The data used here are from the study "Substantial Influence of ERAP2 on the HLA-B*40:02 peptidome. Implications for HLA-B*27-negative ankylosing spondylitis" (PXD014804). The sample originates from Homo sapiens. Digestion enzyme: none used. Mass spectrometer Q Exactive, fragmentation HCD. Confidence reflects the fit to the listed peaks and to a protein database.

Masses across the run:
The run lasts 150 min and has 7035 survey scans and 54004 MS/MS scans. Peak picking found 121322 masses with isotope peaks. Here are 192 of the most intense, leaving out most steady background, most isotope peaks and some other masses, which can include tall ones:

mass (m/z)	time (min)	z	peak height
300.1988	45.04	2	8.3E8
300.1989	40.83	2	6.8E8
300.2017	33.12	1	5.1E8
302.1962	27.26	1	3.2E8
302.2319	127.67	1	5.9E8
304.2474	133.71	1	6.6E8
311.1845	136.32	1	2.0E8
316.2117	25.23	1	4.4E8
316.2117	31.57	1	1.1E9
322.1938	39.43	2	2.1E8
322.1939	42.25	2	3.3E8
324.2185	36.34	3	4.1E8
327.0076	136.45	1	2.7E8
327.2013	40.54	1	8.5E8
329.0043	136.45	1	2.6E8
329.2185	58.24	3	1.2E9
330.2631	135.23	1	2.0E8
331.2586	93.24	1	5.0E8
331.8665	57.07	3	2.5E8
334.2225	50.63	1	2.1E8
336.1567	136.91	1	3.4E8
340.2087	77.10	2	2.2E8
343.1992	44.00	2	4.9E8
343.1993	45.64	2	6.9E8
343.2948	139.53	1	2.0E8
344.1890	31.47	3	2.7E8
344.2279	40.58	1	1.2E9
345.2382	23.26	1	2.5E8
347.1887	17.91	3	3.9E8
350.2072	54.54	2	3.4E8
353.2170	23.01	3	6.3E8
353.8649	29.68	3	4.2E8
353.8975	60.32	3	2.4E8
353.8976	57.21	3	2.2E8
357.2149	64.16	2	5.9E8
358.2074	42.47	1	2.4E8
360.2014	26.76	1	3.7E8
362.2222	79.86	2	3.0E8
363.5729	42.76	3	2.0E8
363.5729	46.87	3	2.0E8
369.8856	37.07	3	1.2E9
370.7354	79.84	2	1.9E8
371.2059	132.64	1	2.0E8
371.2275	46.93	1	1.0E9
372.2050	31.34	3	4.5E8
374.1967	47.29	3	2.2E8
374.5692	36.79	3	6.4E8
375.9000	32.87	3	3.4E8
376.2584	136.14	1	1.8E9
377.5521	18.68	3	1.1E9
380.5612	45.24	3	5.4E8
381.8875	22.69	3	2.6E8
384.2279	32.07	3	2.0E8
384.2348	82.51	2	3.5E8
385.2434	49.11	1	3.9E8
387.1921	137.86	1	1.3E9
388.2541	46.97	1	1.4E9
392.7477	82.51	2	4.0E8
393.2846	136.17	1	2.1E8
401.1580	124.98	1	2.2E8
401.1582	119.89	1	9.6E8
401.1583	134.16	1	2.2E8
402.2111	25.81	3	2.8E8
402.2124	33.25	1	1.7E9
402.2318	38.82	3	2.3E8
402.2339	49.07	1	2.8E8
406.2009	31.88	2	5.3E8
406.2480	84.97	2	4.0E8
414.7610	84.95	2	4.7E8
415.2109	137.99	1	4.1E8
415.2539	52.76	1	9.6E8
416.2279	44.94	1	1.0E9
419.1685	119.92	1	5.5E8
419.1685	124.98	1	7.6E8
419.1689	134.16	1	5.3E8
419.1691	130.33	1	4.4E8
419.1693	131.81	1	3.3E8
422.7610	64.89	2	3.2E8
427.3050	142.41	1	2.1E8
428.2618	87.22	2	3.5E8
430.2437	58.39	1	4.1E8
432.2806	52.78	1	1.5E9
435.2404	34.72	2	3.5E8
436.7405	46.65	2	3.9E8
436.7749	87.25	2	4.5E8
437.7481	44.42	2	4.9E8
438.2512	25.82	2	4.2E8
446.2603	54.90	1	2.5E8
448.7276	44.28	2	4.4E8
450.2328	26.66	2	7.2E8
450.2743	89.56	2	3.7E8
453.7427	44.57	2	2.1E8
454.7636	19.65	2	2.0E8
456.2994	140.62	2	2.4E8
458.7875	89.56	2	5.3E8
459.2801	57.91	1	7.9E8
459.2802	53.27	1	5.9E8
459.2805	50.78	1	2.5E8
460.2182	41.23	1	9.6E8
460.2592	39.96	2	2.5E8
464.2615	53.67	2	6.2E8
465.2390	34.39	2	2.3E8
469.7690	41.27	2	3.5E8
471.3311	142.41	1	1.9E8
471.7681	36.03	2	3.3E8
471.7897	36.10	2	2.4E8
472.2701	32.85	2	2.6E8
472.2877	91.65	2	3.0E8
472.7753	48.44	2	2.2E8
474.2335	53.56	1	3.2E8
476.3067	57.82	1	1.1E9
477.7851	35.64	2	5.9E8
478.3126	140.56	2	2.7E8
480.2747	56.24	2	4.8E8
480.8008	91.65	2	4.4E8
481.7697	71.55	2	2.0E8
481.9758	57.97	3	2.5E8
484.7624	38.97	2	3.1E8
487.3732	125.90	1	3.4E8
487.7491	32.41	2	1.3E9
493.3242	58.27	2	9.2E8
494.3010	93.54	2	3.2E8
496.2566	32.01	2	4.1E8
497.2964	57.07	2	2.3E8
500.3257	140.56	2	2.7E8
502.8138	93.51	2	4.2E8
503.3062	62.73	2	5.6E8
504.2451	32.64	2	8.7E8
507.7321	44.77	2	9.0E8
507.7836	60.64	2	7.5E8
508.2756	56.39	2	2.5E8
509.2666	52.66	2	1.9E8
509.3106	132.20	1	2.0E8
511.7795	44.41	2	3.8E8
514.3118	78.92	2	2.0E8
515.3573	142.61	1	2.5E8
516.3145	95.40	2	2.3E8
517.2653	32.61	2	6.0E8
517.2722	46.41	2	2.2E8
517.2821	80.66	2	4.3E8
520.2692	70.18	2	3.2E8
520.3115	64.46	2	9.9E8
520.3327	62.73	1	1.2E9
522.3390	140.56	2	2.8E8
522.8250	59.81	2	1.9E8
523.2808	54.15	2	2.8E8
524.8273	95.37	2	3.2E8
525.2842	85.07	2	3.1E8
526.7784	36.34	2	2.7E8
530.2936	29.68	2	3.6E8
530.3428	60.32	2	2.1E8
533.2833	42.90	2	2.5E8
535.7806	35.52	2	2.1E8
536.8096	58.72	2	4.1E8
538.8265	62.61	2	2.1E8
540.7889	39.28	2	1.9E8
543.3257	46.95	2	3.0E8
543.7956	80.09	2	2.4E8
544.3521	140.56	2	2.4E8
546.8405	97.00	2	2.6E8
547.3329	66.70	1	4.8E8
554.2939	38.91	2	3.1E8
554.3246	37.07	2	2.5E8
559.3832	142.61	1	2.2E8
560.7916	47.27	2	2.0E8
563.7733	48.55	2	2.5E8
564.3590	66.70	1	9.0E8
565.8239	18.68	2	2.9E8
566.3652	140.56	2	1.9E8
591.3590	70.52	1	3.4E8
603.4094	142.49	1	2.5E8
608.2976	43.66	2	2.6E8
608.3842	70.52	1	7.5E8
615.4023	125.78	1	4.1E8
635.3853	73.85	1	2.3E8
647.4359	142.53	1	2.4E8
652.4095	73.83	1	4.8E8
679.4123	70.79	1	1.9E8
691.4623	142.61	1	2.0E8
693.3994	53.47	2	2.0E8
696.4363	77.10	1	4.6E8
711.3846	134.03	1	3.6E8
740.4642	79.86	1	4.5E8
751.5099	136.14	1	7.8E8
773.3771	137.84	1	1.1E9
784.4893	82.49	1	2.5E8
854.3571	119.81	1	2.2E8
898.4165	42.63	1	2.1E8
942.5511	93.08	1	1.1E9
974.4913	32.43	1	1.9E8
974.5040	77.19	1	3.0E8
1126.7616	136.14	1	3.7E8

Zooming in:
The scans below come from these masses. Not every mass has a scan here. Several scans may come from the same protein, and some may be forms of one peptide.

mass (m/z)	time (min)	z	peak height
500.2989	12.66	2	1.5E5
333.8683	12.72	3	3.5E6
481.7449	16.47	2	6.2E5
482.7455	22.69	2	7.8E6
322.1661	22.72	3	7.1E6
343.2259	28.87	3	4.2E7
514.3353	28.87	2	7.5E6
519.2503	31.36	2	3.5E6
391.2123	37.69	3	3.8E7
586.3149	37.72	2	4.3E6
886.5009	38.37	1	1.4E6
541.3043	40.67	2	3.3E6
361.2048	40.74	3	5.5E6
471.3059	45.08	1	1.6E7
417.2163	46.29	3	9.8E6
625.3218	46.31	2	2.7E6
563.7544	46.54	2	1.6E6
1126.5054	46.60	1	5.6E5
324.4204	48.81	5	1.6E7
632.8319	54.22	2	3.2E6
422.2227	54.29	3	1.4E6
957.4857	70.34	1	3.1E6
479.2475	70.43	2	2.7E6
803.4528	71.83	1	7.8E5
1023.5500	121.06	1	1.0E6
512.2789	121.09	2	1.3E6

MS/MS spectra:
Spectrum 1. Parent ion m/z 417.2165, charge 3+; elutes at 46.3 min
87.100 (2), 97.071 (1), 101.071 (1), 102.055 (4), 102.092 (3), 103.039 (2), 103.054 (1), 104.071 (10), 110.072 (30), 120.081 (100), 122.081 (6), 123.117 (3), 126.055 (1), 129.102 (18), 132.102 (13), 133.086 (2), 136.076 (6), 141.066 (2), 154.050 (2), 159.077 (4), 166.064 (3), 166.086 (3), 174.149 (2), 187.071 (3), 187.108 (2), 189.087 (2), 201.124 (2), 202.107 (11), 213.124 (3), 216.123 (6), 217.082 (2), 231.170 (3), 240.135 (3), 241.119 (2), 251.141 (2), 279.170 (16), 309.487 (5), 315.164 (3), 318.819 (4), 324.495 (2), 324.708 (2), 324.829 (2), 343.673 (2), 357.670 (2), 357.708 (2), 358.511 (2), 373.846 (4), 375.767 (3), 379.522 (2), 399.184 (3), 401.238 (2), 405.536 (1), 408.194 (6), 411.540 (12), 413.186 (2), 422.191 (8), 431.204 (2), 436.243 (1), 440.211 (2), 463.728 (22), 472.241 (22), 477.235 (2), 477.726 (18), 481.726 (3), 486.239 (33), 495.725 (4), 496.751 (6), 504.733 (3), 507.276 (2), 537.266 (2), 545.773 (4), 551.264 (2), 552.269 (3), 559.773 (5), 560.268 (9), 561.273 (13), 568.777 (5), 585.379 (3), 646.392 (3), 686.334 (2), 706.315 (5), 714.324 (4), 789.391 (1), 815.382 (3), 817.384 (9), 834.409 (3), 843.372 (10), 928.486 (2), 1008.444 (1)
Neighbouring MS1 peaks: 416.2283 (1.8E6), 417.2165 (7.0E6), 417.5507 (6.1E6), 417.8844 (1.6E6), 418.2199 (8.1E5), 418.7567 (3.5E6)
Best hit: KEYDRAAHFL (prob. 99%)
Fragment ions: 102.055: imm. E | 110.072: imm. H | 120.081: imm. F | 132.102: y1 | 136.076: imm. Y | 240.135: b2-H2O | 241.119: b2-NH3 | 279.170: y2 | 357.708: y6^2 | 411.540: precursor-NH3^3 | 436.243: RAAH internal | 477.235: b8-H2O^2 | 477.726: b8-NH3^2 | 486.239: b8^2 | 496.751: y8^2 | 551.264: b9-NH3^2 | 552.269: y9-H2O^2 | 559.773: b9^2 | 561.273: y9^2 | 817.384: b7-NH3 | 834.409: b7

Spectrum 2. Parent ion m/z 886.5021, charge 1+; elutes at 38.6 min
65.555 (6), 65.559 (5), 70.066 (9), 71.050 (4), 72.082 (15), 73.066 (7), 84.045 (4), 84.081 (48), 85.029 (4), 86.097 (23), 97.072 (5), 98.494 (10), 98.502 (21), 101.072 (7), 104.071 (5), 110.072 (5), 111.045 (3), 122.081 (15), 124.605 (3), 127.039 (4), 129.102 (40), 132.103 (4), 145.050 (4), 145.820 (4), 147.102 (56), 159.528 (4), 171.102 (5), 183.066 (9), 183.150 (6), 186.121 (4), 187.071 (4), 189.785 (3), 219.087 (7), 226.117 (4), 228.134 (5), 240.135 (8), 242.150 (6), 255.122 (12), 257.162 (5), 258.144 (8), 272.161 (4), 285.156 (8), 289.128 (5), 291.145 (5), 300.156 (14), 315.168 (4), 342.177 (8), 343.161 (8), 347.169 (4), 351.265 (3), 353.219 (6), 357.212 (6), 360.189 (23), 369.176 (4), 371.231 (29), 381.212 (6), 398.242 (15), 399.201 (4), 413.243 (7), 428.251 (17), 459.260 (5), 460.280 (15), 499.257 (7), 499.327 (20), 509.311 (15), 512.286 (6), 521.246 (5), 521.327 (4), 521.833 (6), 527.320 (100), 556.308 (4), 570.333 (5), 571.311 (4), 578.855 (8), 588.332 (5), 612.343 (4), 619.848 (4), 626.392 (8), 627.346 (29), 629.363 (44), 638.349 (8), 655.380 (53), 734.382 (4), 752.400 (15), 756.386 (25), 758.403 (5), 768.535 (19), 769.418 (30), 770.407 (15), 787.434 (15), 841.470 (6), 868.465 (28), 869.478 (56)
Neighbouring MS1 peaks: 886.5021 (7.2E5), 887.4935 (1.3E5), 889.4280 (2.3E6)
Best hit: KEIGVQNV (prob. 99%)
Fragment ions: 72.082: imm. V | 84.045: imm. E-H2O | 84.081: imm. K-NH3 | 86.097: imm. L/I | 101.072: imm. Q | 258.144: b2 | 285.156: GVQ internal | 300.156: EIG internal | 342.177: y3-H2O | 360.189: y3 | 371.231: b3 | 398.242: IGVQ internal | 399.201: GVQN internal | 428.251: b4 | 459.260: y4 | 499.257: y5-NH3 | 499.327: a5 | 509.311: b5-H2O | 527.320: b5 | 612.343: y6-NH3 | 629.363: y6 | 638.349: b6-NH3 | 655.380: b6 | 752.400: b7-NH3 | 758.403: y7 | 769.418: b7 | 869.478: precursor-NH3

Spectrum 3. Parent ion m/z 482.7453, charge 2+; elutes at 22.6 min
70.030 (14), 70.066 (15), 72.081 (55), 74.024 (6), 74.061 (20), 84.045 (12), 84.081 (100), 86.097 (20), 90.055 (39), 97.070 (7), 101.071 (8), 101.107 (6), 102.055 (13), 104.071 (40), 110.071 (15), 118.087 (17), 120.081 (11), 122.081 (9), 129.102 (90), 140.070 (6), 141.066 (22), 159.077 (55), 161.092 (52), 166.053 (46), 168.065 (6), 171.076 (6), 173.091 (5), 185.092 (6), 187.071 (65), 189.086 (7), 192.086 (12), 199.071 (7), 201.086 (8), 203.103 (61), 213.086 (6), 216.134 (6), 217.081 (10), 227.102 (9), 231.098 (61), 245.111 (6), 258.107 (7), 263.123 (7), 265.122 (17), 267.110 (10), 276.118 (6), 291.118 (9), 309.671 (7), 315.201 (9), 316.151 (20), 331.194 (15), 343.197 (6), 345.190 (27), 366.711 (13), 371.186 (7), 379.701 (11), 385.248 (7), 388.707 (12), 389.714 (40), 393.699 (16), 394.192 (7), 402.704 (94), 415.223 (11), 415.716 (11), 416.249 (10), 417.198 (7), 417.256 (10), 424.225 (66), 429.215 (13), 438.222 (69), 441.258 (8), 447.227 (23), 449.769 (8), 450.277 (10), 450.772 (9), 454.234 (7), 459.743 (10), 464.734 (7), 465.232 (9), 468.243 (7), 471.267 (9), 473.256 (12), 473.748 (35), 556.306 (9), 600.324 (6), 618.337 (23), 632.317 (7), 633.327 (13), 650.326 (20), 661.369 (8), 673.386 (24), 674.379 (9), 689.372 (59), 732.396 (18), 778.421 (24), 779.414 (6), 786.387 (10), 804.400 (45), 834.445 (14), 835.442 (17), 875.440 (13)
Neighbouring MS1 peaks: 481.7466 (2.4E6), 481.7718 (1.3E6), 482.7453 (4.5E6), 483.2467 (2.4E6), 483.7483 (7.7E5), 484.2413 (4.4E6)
Best hit: GEKRFADAA (prob. 99%)
Fragment ions: 84.045: imm. E-H2O | 84.081: imm. K-NH3 | 90.055: y1 | 101.107: imm. K | 102.055: imm. E | 120.081: imm. F | 159.077: a2 | 161.092: y2 | 187.071: b2 | 258.107: y3-H2O | 276.118: y3 | 309.671: b5^2 | 345.190: b6^2 | 389.714: y7^2 | 393.699: b7-H2O^2 | 394.192: b7-NH3^2 | 402.704: b7^2 | 429.215: b8-H2O^2 | 438.222: b8^2 | 454.234: y8^2 | 471.267: b4 | 600.324: b5-H2O | 618.337: b5 | 632.317: y6-H2O | 650.326: y6 | 689.372: b6 | 778.421: y7 | 786.387: b7-H2O | 804.400: b7 | 875.440: b8

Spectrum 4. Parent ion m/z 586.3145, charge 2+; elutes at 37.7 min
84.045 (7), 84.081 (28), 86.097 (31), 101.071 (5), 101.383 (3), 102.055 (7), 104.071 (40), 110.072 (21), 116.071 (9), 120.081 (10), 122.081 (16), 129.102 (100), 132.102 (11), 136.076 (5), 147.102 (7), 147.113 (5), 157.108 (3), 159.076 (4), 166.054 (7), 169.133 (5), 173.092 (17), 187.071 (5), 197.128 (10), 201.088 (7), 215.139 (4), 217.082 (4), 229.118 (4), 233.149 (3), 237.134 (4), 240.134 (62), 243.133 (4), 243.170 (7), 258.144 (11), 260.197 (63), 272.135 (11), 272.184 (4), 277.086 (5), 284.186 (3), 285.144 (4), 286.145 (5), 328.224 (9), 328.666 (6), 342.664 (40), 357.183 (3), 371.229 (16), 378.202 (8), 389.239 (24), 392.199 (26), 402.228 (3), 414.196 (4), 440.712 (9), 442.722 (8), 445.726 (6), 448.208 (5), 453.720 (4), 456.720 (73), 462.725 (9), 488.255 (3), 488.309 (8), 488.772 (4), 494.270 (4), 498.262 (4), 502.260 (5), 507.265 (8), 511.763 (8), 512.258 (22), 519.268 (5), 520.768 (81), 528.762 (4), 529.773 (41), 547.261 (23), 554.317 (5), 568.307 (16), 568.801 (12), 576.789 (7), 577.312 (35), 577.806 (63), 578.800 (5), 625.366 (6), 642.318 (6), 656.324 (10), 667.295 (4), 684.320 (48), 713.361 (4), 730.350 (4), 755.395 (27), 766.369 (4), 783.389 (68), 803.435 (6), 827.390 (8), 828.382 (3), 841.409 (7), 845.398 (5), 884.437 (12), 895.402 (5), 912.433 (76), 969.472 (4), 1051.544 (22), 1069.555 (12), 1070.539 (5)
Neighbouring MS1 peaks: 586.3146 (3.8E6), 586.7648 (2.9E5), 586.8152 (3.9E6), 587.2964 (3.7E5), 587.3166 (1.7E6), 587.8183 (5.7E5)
Best hit: RDFQHVEKL (prob. 99%)
Fragment ions: 84.045: imm. E-H2O | 84.081: imm. K-NH3 | 86.097: imm. L/I | 101.071: imm. Q | 102.055: imm. E | 110.072: imm. H | 120.081: imm. F | 132.102: y1 | 229.118: VE internal | 237.134: HV internal | 240.134: EK-H2O internal | 243.170: y2-NH3 | 258.144: EK internal | 260.197: y2 | 272.135: b2 | 342.664: b5^2 | 371.229: y3-H2O | 389.239: y3 | 392.199: b6^2 | 448.208: b7-NH3^2 | 456.720: b7^2 | 488.309: y4 | 494.270: HVEK internal | 511.763: b8-H2O^2 | 512.258: b8-NH3^2 | 519.268: a4 | 520.768: b8^2 | 547.261: b4 | 577.312: precursor-H2O^2 | 577.806: precursor-NH3^2 | 625.366: y5 | 656.324: a5 | 667.295: b5-NH3 | 684.320: b5 | 755.395: a6 | 766.369: b6-NH3 | 783.389: b6 | 884.437: a7 | 895.402: b7-NH3 | 912.433: b7

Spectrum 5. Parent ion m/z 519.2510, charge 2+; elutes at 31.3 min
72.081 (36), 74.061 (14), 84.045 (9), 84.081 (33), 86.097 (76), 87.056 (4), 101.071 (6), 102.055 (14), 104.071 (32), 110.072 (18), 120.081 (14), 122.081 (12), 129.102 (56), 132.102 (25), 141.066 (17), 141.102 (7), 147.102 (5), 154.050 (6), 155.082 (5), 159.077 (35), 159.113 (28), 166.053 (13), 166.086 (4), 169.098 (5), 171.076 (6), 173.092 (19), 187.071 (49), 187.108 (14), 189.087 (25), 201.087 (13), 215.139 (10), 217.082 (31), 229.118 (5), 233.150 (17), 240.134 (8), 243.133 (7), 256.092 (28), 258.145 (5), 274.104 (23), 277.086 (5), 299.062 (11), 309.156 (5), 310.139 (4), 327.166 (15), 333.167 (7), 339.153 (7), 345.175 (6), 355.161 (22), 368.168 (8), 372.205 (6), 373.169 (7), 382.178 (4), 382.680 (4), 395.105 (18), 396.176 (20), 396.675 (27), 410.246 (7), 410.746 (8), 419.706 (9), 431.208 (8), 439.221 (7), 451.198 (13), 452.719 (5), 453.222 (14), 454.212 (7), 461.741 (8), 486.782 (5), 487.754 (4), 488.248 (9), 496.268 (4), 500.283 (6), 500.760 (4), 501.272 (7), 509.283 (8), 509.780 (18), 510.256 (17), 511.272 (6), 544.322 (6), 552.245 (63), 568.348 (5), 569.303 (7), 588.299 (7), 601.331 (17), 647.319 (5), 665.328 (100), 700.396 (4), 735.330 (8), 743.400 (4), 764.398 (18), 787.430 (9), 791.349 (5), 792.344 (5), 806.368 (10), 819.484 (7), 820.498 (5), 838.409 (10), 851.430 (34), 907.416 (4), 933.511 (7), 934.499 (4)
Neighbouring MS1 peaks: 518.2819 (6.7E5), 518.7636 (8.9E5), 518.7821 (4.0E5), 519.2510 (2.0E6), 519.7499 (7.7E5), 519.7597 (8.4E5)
Best hit: GESVITREM[Oxidation] (prob. 99%)
Fragment ions: 72.081: imm. V | 74.061: imm. T | 84.045: imm. E-H2O | 86.097: imm. L/I | 102.055: imm. E | 159.077: a2 | 166.053: y1 | 187.071: b2 | 256.092: b3-H2O | 274.104: b3 | 277.086: y2-H2O | 333.167: y5^2 | 345.175: a4 | 355.161: b4-H2O | 372.205: b7^2 | 373.169: b4 | 451.198: y3 | 488.248: y4-CH4SO | 500.283: ITRE internal | 552.245: y4 | 601.331: y5-CH4SO | 647.319: y5-H2O | 665.328: y5 | 700.396: y6-CH4SO | 743.400: b7 | 764.398: y6 | 787.430: y7-CH4SO | 851.430: y7

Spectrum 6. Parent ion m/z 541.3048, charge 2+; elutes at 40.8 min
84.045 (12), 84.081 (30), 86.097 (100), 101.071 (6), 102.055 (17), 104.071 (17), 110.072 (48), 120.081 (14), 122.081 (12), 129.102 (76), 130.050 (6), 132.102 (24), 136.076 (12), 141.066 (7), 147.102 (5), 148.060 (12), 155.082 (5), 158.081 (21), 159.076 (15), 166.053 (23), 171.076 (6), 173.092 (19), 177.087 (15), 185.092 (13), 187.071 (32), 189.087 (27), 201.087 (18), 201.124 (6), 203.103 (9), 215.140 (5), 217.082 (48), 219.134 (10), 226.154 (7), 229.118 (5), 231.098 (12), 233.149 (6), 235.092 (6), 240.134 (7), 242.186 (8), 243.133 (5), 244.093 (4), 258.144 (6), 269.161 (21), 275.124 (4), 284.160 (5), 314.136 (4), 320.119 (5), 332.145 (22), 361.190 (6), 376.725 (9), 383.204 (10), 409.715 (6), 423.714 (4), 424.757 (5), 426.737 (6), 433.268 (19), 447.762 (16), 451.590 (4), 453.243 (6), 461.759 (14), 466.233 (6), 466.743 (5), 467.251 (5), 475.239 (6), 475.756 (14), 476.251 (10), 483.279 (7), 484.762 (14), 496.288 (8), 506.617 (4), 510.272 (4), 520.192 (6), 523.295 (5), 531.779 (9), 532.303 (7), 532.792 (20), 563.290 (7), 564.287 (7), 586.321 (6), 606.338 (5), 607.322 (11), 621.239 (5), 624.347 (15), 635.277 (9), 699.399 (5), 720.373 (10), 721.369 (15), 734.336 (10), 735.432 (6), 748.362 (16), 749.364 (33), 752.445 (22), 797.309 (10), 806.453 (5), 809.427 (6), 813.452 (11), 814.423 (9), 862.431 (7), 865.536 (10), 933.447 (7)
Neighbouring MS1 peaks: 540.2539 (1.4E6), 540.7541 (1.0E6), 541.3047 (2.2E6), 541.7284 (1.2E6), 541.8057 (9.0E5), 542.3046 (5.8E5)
Best hit: SEIKQINHL (prob. 99%)
Fragment ions: 84.045: imm. E-H2O | 84.081: imm. K-NH3 | 86.097: imm. L/I | 101.071: imm. Q | 102.055: imm. E | 110.072: imm. H | 132.102: y1 | 189.087: a2 | 217.082: b2 | 240.134: y4-NH3^2 | 269.161: y2 | 376.725: y6^2 | 383.204: y3 | 424.757: y7-NH3^2 | 433.268: y7^2 | 475.756: b8^2 | 496.288: y4 | 532.303: precursor-H2O^2 | 532.792: precursor-NH3^2 | 586.321: b5 | 607.322: y5-NH3 | 624.347: y5 | 699.399: b6 | 752.445: y6 | 813.452: b7

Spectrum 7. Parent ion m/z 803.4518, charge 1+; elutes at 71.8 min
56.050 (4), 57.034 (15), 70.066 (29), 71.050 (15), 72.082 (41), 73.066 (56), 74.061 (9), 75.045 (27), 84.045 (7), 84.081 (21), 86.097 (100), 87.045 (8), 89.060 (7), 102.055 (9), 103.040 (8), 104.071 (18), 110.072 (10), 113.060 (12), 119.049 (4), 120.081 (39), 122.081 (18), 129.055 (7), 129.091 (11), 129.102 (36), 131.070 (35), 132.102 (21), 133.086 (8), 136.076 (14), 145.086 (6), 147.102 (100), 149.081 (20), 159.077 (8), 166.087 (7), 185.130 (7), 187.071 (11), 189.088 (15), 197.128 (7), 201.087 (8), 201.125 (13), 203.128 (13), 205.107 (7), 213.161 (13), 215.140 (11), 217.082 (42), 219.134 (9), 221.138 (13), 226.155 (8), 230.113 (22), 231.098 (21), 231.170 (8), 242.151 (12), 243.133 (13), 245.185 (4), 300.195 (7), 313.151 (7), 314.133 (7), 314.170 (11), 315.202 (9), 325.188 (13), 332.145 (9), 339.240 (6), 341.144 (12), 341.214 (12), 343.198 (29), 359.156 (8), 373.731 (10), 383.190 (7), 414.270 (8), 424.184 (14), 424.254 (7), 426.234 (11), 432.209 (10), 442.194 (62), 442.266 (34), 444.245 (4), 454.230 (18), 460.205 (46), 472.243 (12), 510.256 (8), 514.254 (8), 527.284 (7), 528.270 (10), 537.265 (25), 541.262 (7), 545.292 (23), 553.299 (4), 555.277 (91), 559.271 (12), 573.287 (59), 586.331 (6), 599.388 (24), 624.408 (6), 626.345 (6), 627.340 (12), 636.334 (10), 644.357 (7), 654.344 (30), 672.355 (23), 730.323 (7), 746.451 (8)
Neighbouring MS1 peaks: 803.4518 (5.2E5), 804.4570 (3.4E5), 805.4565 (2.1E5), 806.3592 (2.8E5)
Best hit: TETGALVL (prob. 98%)
Fragment ions: 72.082: imm. V | 74.061: a1 | 84.045: imm. E-H2O | 86.097: imm. L/I | 102.055: imm. E | 132.102: y1 | 213.161: y2-H2O | 230.113: TGA internal | 231.098: b2 | 231.170: y2 | 242.151: GAL internal | 332.145: b3 | 343.198: TGAL internal | 359.156: ETGA internal | 432.209: a5 | 442.194: b5-H2O | 460.205: b5 | 545.292: a6 | 555.277: b6-H2O | 573.287: b6 | 644.357: a7 | 654.344: b7-H2O | 672.355: b7

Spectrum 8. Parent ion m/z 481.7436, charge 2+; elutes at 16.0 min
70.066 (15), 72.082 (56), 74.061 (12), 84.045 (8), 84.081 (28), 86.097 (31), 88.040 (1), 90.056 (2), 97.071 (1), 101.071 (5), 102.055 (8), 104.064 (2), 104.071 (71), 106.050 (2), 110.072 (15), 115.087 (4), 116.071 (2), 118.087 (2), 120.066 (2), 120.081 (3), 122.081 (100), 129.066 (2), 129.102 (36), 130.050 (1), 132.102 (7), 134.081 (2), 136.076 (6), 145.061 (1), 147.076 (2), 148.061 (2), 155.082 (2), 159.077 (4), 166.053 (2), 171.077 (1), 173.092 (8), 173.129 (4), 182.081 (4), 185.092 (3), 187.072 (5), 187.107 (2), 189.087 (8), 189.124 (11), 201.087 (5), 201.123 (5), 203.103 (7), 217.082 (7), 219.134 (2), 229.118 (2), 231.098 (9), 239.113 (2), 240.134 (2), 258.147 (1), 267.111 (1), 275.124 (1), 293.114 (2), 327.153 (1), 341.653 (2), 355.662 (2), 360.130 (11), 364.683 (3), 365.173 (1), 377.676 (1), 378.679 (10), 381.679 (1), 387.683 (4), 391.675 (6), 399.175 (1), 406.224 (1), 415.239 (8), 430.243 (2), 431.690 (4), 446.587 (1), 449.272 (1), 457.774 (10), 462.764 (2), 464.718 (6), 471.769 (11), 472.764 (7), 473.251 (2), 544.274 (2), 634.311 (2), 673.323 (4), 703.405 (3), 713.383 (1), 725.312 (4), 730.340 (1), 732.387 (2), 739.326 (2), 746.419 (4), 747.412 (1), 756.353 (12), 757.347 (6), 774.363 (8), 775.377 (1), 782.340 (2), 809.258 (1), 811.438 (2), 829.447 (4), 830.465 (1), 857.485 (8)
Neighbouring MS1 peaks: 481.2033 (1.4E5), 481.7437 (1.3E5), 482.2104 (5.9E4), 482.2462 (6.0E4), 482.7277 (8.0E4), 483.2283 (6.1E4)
Best hit: TEKENATVA (prob. 75%)
Fragment ions: 72.082: imm. V | 74.061: a1 | 84.045: imm. E-H2O | 84.081: imm. K-NH3 | 90.056: y1 | 102.055: imm. E | 189.124: y2 | 203.103: a2 | 231.098: b2 | 378.679: b7-H2O^2 | 387.683: b7^2 | 673.323: b6 | 732.387: y7 | 756.353: b7-H2O | 757.347: b7-NH3 | 774.363: b7

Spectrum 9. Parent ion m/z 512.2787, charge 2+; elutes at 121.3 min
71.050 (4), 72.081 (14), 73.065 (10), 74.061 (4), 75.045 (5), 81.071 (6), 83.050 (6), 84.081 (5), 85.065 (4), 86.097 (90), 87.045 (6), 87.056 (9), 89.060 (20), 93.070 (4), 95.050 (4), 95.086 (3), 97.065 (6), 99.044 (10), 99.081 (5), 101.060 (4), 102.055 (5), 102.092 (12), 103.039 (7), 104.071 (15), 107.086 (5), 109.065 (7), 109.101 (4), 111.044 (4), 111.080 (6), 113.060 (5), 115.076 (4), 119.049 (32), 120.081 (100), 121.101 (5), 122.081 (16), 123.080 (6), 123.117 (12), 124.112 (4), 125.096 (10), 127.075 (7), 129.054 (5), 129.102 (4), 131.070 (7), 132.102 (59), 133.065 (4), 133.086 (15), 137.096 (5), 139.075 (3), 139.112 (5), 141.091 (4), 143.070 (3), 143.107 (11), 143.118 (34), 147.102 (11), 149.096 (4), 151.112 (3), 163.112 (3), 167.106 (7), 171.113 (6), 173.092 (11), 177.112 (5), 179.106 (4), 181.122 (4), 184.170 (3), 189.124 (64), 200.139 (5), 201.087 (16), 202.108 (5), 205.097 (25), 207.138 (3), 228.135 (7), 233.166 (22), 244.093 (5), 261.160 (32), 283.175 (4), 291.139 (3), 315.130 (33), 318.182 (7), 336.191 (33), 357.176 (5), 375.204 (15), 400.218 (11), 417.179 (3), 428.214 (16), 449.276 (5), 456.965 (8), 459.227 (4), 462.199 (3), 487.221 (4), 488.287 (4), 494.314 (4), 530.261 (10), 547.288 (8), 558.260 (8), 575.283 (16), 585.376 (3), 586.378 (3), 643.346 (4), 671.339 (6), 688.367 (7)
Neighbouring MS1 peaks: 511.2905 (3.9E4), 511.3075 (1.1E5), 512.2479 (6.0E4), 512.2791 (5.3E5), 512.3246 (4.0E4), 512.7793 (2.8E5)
Best hit: AENLFIFGL (prob. 99%)
Fragment ions: 86.097: imm. L/I | 87.056: imm. N | 102.055: imm. E | 120.081: imm. F | 132.102: y1 | 171.113: y2-H2O | 173.092: a2 | 189.124: y2 | 200.139: NL-CO internal | 201.087: b2 | 205.097: FG internal | 228.135: NL internal | 233.166: LF-CO internal | 244.093: EN internal | 261.160: LF internal | 315.130: b3 | 318.182: y3-H2O | 336.191: y3 | 357.176: ENL internal | 375.204: NLF internal | 400.218: a4 | 428.214: b4 | 449.276: y4 | 488.287: NLFI internal | 547.288: a5 | 558.260: b5-NH3 | 575.283: b5 | 671.339: b6-NH3 | 688.367: b6

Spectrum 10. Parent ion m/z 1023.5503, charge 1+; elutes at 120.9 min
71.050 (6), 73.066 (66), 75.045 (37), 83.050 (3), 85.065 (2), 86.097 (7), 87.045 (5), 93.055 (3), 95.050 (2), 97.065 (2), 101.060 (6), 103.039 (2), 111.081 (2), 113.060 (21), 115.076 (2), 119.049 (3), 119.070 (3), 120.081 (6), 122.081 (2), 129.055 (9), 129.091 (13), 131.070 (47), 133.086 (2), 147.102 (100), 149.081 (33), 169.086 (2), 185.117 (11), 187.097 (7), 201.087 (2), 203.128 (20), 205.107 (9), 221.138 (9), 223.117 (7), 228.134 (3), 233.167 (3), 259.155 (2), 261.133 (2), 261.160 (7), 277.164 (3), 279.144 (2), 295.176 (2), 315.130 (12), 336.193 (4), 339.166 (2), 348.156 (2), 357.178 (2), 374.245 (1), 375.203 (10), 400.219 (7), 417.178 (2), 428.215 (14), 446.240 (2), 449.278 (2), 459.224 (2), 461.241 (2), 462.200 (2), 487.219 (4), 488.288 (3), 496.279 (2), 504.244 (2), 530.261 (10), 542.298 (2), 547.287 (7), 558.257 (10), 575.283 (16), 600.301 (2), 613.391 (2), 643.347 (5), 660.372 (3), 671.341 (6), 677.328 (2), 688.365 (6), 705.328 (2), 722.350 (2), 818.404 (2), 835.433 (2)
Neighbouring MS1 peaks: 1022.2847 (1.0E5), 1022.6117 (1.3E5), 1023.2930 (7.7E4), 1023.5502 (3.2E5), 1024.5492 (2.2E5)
The same neutral mass as scan 9, in a different charge state and at about the same time. Recurring here: scan 9's b2, b3, b4, b5, b6, y3 and y4.
Best hit: AENLFIFGL (prob. 90%)
Fragment ions: 86.097: imm. L/I | 120.081: imm. F | 201.087: b2 | 315.130: b3 | 336.193: y3 | 400.219: a4 | 428.215: b4 | 449.278: y4 | 547.287: a5 | 558.257: b5-NH3 | 575.283: b5 | 660.372: a6 | 671.341: b6-NH3 | 688.365: b6 | 818.404: b7-NH3 | 835.433: b7

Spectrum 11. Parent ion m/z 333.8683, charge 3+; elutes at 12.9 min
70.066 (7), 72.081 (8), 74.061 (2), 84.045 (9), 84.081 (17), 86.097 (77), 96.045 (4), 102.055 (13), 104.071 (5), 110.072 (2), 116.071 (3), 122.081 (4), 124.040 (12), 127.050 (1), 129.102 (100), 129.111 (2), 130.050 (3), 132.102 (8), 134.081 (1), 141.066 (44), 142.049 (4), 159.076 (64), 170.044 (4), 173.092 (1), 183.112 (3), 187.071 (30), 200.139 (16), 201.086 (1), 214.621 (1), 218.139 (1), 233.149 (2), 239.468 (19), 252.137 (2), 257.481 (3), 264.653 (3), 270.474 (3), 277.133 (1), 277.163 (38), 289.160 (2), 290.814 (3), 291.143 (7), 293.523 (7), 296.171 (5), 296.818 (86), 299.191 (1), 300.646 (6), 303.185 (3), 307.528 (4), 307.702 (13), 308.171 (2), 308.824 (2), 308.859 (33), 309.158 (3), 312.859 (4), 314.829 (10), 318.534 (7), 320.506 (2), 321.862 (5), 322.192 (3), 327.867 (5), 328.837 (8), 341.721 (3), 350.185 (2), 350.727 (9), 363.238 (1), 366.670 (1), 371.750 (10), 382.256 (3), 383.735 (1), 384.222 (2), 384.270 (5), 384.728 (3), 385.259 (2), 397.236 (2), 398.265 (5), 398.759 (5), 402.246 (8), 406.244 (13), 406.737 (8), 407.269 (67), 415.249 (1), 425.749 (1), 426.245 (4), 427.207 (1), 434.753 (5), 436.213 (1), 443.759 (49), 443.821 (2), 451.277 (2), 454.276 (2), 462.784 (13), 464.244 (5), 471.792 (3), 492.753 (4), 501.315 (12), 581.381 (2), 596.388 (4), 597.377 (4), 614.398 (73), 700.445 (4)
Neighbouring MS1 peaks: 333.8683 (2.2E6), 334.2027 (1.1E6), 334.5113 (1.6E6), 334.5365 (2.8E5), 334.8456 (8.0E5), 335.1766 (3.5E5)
Best hit: GEAKPRKTL (prob. 99%)
Fragment ions: 70.066: imm. P | 74.061: imm. T | 84.045: imm. E-H2O | 84.081: imm. K-NH3 | 86.097: imm. L/I | 102.055: imm. E | 132.102: y1 | 159.076: a2 | 187.071: b2 | 233.149: y2 | 299.191: y5-NH3^2 | 307.702: y5^2 | 327.867: precursor-H2O^3 | 363.238: y6-NH3^2 | 371.750: y6^2 | 382.256: KPR internal | 398.265: y7-H2O^2 | 398.759: y7-NH3^2 | 407.269: y7^2 | 425.749: b8-H2O^2 | 426.245: b8-NH3^2 | 434.753: b8^2 | 462.784: y8-H2O^2 | 471.792: y8^2 | 596.388: y5-H2O | 597.377: y5-NH3 | 614.398: y5

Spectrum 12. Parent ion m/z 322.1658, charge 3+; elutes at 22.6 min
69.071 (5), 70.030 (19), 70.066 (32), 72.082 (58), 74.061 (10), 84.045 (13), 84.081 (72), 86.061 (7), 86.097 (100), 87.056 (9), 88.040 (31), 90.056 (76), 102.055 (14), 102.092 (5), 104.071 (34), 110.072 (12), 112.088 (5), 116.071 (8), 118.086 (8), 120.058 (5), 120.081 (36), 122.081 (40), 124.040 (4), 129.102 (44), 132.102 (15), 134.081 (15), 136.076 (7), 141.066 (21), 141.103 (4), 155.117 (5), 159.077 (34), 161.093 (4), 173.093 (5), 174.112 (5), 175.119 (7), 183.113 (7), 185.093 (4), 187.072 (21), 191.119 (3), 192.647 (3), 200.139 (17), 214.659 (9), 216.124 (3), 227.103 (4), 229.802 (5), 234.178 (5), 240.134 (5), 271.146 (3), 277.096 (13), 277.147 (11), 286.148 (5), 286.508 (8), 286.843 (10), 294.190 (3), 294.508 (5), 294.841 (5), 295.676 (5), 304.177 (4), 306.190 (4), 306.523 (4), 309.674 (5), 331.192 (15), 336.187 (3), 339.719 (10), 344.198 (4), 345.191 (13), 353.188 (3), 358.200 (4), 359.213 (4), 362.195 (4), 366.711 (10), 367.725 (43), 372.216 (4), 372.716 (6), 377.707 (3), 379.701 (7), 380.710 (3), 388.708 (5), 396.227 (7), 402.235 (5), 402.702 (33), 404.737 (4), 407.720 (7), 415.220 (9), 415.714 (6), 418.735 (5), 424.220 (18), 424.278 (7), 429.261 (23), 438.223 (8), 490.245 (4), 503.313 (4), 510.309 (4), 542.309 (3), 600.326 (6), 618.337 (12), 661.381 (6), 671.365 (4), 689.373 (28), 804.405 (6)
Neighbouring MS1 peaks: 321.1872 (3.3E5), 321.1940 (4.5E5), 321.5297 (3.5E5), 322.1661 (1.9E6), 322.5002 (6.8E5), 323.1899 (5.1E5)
The same neutral mass as scan 3, at another charge and at about the same time. Recurring here: scan 3's b5^2, b6, b6^2, b7, b7^2, b8^2, y1 and y2.
Best hit: GEKRFADAA (prob. 95%)
Fragment ions: 84.045: imm. E-H2O | 84.081: imm. K-NH3 | 88.040: imm. D | 90.056: y1 | 102.055: imm. E | 112.088: imm. R-NH3 | 120.081: imm. F | 159.077: a2 | 161.093: y2 | 187.072: b2 | 309.674: b5^2 | 336.187: b6-H2O^2 | 345.191: b6^2 | 380.710: y7-H2O^2 | 402.702: b7^2 | 438.223: b8^2 | 490.245: RFAD internal | 503.313: KRFA internal | 600.326: b5-H2O | 618.337: b5 | 661.381: a6 | 671.365: b6-H2O | 689.373: b6 | 804.405: b7

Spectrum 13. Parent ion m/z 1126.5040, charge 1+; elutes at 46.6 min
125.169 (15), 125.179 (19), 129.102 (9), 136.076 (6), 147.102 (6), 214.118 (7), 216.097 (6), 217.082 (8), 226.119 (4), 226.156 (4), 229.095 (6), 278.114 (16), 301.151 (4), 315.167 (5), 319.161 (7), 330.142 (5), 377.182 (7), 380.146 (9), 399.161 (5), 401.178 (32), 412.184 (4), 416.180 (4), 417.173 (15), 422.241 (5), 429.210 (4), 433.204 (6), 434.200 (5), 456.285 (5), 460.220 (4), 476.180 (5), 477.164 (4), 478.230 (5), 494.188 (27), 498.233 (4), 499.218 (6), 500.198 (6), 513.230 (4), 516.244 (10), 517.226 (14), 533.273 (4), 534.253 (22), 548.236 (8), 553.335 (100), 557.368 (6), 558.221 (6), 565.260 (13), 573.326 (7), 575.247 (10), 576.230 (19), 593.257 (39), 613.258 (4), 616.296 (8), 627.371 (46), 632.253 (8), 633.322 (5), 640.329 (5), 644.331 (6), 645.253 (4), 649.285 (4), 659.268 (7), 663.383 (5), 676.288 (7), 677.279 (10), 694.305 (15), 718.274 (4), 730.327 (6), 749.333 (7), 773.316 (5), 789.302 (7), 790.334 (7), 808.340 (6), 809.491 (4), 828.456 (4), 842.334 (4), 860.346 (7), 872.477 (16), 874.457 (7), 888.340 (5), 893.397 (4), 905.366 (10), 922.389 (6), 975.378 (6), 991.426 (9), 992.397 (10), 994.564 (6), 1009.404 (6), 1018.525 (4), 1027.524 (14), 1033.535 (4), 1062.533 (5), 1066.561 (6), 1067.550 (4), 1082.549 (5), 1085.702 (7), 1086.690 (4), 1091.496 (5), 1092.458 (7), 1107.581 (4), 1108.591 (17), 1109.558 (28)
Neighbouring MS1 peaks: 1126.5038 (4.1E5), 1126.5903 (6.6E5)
Best hit: SEYNVTNNSV (prob. 99%)
Fragment ions: 136.076: imm. Y | 217.082: b2 | 301.151: y3-H2O | 315.167: NVT internal | 319.161: y3 | 330.142: TNN internal | 377.182: YNV internal | 380.146: b3 | 417.173: TNNS internal | 429.210: NVTN internal | 433.204: y4 | 478.230: YNVT internal | 494.188: b4 | 516.244: y5-H2O | 517.226: y5-NH3 | 534.253: y5 | 565.260: a5 | 575.247: b5-H2O | 576.230: b5-NH3 | 593.257: b5 | 616.296: y6-NH3 | 633.322: y6 | 676.288: b6-H2O | 677.279: b6-NH3 | 694.305: b6 | 790.334: b7-H2O | 808.340: b7 | 893.397: y8-NH3 | 905.366: b8-NH3 | 922.389: b8 | 992.397: b9-NH3

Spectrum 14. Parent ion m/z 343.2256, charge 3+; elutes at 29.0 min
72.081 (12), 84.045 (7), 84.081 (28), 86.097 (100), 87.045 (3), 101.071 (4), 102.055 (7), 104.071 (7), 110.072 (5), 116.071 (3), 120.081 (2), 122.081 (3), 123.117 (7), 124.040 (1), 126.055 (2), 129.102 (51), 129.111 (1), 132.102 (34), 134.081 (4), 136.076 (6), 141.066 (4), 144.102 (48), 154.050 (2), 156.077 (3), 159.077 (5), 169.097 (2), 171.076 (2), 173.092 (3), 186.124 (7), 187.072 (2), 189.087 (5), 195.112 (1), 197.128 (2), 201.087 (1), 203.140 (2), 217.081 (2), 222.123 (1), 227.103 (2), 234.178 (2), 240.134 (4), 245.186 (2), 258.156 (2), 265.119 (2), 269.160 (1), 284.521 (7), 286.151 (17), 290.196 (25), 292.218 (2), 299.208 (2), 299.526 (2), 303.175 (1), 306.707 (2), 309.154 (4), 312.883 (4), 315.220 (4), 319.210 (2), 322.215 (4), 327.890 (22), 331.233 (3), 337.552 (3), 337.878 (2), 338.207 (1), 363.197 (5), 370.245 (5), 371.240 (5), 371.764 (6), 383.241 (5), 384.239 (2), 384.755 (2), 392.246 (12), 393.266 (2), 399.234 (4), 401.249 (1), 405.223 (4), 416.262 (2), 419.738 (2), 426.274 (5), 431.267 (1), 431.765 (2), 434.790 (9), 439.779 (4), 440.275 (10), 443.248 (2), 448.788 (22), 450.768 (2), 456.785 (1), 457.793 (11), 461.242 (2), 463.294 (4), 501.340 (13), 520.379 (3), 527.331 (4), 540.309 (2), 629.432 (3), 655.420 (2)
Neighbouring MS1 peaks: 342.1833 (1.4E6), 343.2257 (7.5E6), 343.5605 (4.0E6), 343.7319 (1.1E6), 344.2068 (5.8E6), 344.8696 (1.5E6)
Best hit: REIKKQLL (prob. 99%)
Fragment ions: 84.045: imm. E-H2O | 84.081: imm. K-NH3 | 86.097: imm. L/I | 101.071: imm. Q | 102.055: imm. E | 132.102: y1 | 245.186: y2 | 258.156: a2 | 286.151: b2 | 306.707: y5-NH3^2 | 315.220: y5^2 | 319.210: b5-H2O^2 | 337.552: precursor-NH3^3 | 370.245: KQL internal | 371.240: a3 | 371.764: y6^2 | 383.241: b6-H2O^2 | 392.246: b6^2 | 399.234: b3 | 439.779: b7-H2O^2 | 440.275: b7-NH3^2 | 448.788: b7^2 | 501.340: y4 | 527.331: b4 | 629.432: y5 | 655.420: b5

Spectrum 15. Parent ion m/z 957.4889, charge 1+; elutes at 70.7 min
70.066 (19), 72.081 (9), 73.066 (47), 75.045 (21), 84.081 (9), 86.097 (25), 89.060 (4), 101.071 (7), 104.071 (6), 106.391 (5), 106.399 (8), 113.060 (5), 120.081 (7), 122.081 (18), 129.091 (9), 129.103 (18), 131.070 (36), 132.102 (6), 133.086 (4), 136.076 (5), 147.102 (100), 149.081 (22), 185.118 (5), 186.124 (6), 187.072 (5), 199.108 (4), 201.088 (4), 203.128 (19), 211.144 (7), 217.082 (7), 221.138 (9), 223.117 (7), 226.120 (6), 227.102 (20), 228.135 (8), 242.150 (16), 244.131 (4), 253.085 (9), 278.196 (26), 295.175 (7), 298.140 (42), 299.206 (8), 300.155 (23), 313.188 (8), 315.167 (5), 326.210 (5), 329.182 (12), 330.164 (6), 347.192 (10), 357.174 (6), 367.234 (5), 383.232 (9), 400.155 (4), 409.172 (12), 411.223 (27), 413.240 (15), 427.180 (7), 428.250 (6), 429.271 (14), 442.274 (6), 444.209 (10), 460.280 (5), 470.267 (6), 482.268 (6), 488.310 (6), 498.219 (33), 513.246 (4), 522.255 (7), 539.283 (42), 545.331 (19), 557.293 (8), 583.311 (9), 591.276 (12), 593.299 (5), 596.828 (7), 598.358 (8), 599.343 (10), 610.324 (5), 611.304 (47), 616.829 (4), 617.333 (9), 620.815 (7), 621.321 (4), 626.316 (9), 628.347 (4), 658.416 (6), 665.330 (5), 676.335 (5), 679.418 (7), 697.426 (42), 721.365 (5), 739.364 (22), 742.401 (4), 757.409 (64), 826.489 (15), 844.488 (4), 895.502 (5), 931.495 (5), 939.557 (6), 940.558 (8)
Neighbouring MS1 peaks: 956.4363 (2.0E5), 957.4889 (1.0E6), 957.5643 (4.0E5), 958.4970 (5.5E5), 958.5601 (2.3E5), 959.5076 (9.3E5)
Best hit: AEPEALQSL (prob. 99%)
Fragment ions: 70.066: imm. P | 86.097: imm. L/I | 101.071: imm. Q | 132.102: y1 | 201.088: b2 | 298.140: b3 | 313.188: ALQ internal | 329.182: y3-H2O | 347.192: y3 | 409.172: b4-H2O | 411.223: PEAL internal | 427.180: b4 | 460.280: y4 | 498.219: b5 | 539.283: PEALQ internal | 583.311: a6 | 593.299: b6-H2O | 611.304: b6 | 626.316: PEALQS internal | 739.364: b7 | 757.409: y7

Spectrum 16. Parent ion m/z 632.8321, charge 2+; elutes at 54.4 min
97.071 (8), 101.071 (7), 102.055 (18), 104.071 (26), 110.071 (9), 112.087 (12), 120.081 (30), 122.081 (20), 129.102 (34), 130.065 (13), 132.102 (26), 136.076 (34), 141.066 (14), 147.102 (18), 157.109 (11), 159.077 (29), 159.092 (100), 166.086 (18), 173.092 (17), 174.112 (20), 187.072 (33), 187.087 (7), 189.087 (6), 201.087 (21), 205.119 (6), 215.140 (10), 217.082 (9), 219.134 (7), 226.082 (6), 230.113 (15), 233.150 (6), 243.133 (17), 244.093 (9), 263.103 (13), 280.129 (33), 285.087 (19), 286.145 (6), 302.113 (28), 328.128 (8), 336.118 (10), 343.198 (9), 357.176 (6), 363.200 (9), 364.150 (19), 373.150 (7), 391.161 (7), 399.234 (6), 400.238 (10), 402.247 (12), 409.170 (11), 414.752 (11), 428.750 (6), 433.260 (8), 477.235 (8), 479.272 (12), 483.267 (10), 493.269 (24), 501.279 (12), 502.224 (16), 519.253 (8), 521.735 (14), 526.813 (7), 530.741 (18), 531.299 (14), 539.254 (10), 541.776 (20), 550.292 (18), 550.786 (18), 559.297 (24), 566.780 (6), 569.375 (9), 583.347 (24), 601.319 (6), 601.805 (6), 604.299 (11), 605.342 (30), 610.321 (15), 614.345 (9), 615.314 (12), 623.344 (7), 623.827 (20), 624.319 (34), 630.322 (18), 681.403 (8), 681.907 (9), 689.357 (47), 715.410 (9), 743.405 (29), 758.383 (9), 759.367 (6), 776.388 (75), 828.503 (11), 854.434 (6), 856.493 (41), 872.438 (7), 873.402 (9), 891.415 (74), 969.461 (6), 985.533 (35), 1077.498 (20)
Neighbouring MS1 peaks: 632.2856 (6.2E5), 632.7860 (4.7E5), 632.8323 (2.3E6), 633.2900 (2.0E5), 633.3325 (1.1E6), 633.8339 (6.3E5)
Best hit: RESEKIIENF (prob. 99%)
Fragment ions: 102.055: imm. E | 112.087: imm. R-NH3 | 120.081: imm. F | 166.086: y1 | 263.103: y2-NH3 | 280.129: y2 | 357.176: IEN internal | 363.200: b6-H2O^2 | 391.161: y3-H2O | 409.170: y3 | 428.750: b7^2 | 493.269: b8^2 | 502.224: b4 | 541.776: b9-NH3^2 | 550.292: b9^2 | 623.827: precursor-H2O^2 | 624.319: precursor-NH3^2 | 630.322: b5 | 715.410: a6 | 743.405: b6 | 856.493: b7 | 985.533: b8

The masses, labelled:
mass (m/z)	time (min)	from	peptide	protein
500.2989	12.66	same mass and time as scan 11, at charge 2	GEAKPRKTL	WASHC2A (or a close relative)
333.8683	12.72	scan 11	GEAKPRKTL	WASHC2A (or a close relative)
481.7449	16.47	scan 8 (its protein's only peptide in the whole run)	TEKENATVA (uncertain)	FADD, if the peptide is right (rests on one peptide)
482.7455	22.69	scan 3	GEKRFADAA	NUP85
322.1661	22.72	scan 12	GEKRFADAA	NUP85
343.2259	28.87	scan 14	REIKKQLL	CDC23
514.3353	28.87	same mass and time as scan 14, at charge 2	REIKKQLL	CDC23
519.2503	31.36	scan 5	GESVITREM[Oxidation]	KPNA6
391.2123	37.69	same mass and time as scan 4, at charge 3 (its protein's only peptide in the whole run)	RDFQHVEKL	STAP2 (rests on one peptide)
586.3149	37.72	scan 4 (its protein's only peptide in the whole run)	RDFQHVEKL	STAP2 (rests on one peptide)
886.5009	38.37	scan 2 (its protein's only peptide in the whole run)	KEIGVQNV	GTF2F2 (rests on one peptide)
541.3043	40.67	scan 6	SEIKQINHL	KIAA1586
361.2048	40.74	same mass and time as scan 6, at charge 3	SEIKQINHL	KIAA1586
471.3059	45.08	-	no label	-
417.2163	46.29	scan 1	KEYDRAAHFL	CDC23
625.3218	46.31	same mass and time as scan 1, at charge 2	KEYDRAAHFL	CDC23
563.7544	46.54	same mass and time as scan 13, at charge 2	SEYNVTNNSV	CDC5L
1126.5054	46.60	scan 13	SEYNVTNNSV	CDC5L
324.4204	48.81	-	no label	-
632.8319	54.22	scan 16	RESEKIIENF	FAM111A
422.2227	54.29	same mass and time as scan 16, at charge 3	RESEKIIENF	FAM111A
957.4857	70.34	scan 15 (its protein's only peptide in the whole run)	AEPEALQSL	MSL3 (rests on one peptide)
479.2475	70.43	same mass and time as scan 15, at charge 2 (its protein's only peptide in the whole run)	AEPEALQSL	MSL3 (rests on one peptide)
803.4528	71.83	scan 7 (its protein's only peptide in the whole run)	TETGALVL	SYNE2 (rests on one peptide)
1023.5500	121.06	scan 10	AENLFIFGL	PYGB
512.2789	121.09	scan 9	AENLFIFGL	PYGB

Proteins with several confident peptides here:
- Scans 1 and 14: 2 peptides of Cell division cycle protein 23 homolog (CDC23, Q9UJX2). These scans cover residues 30-37 and 97-106 of its 597 residues.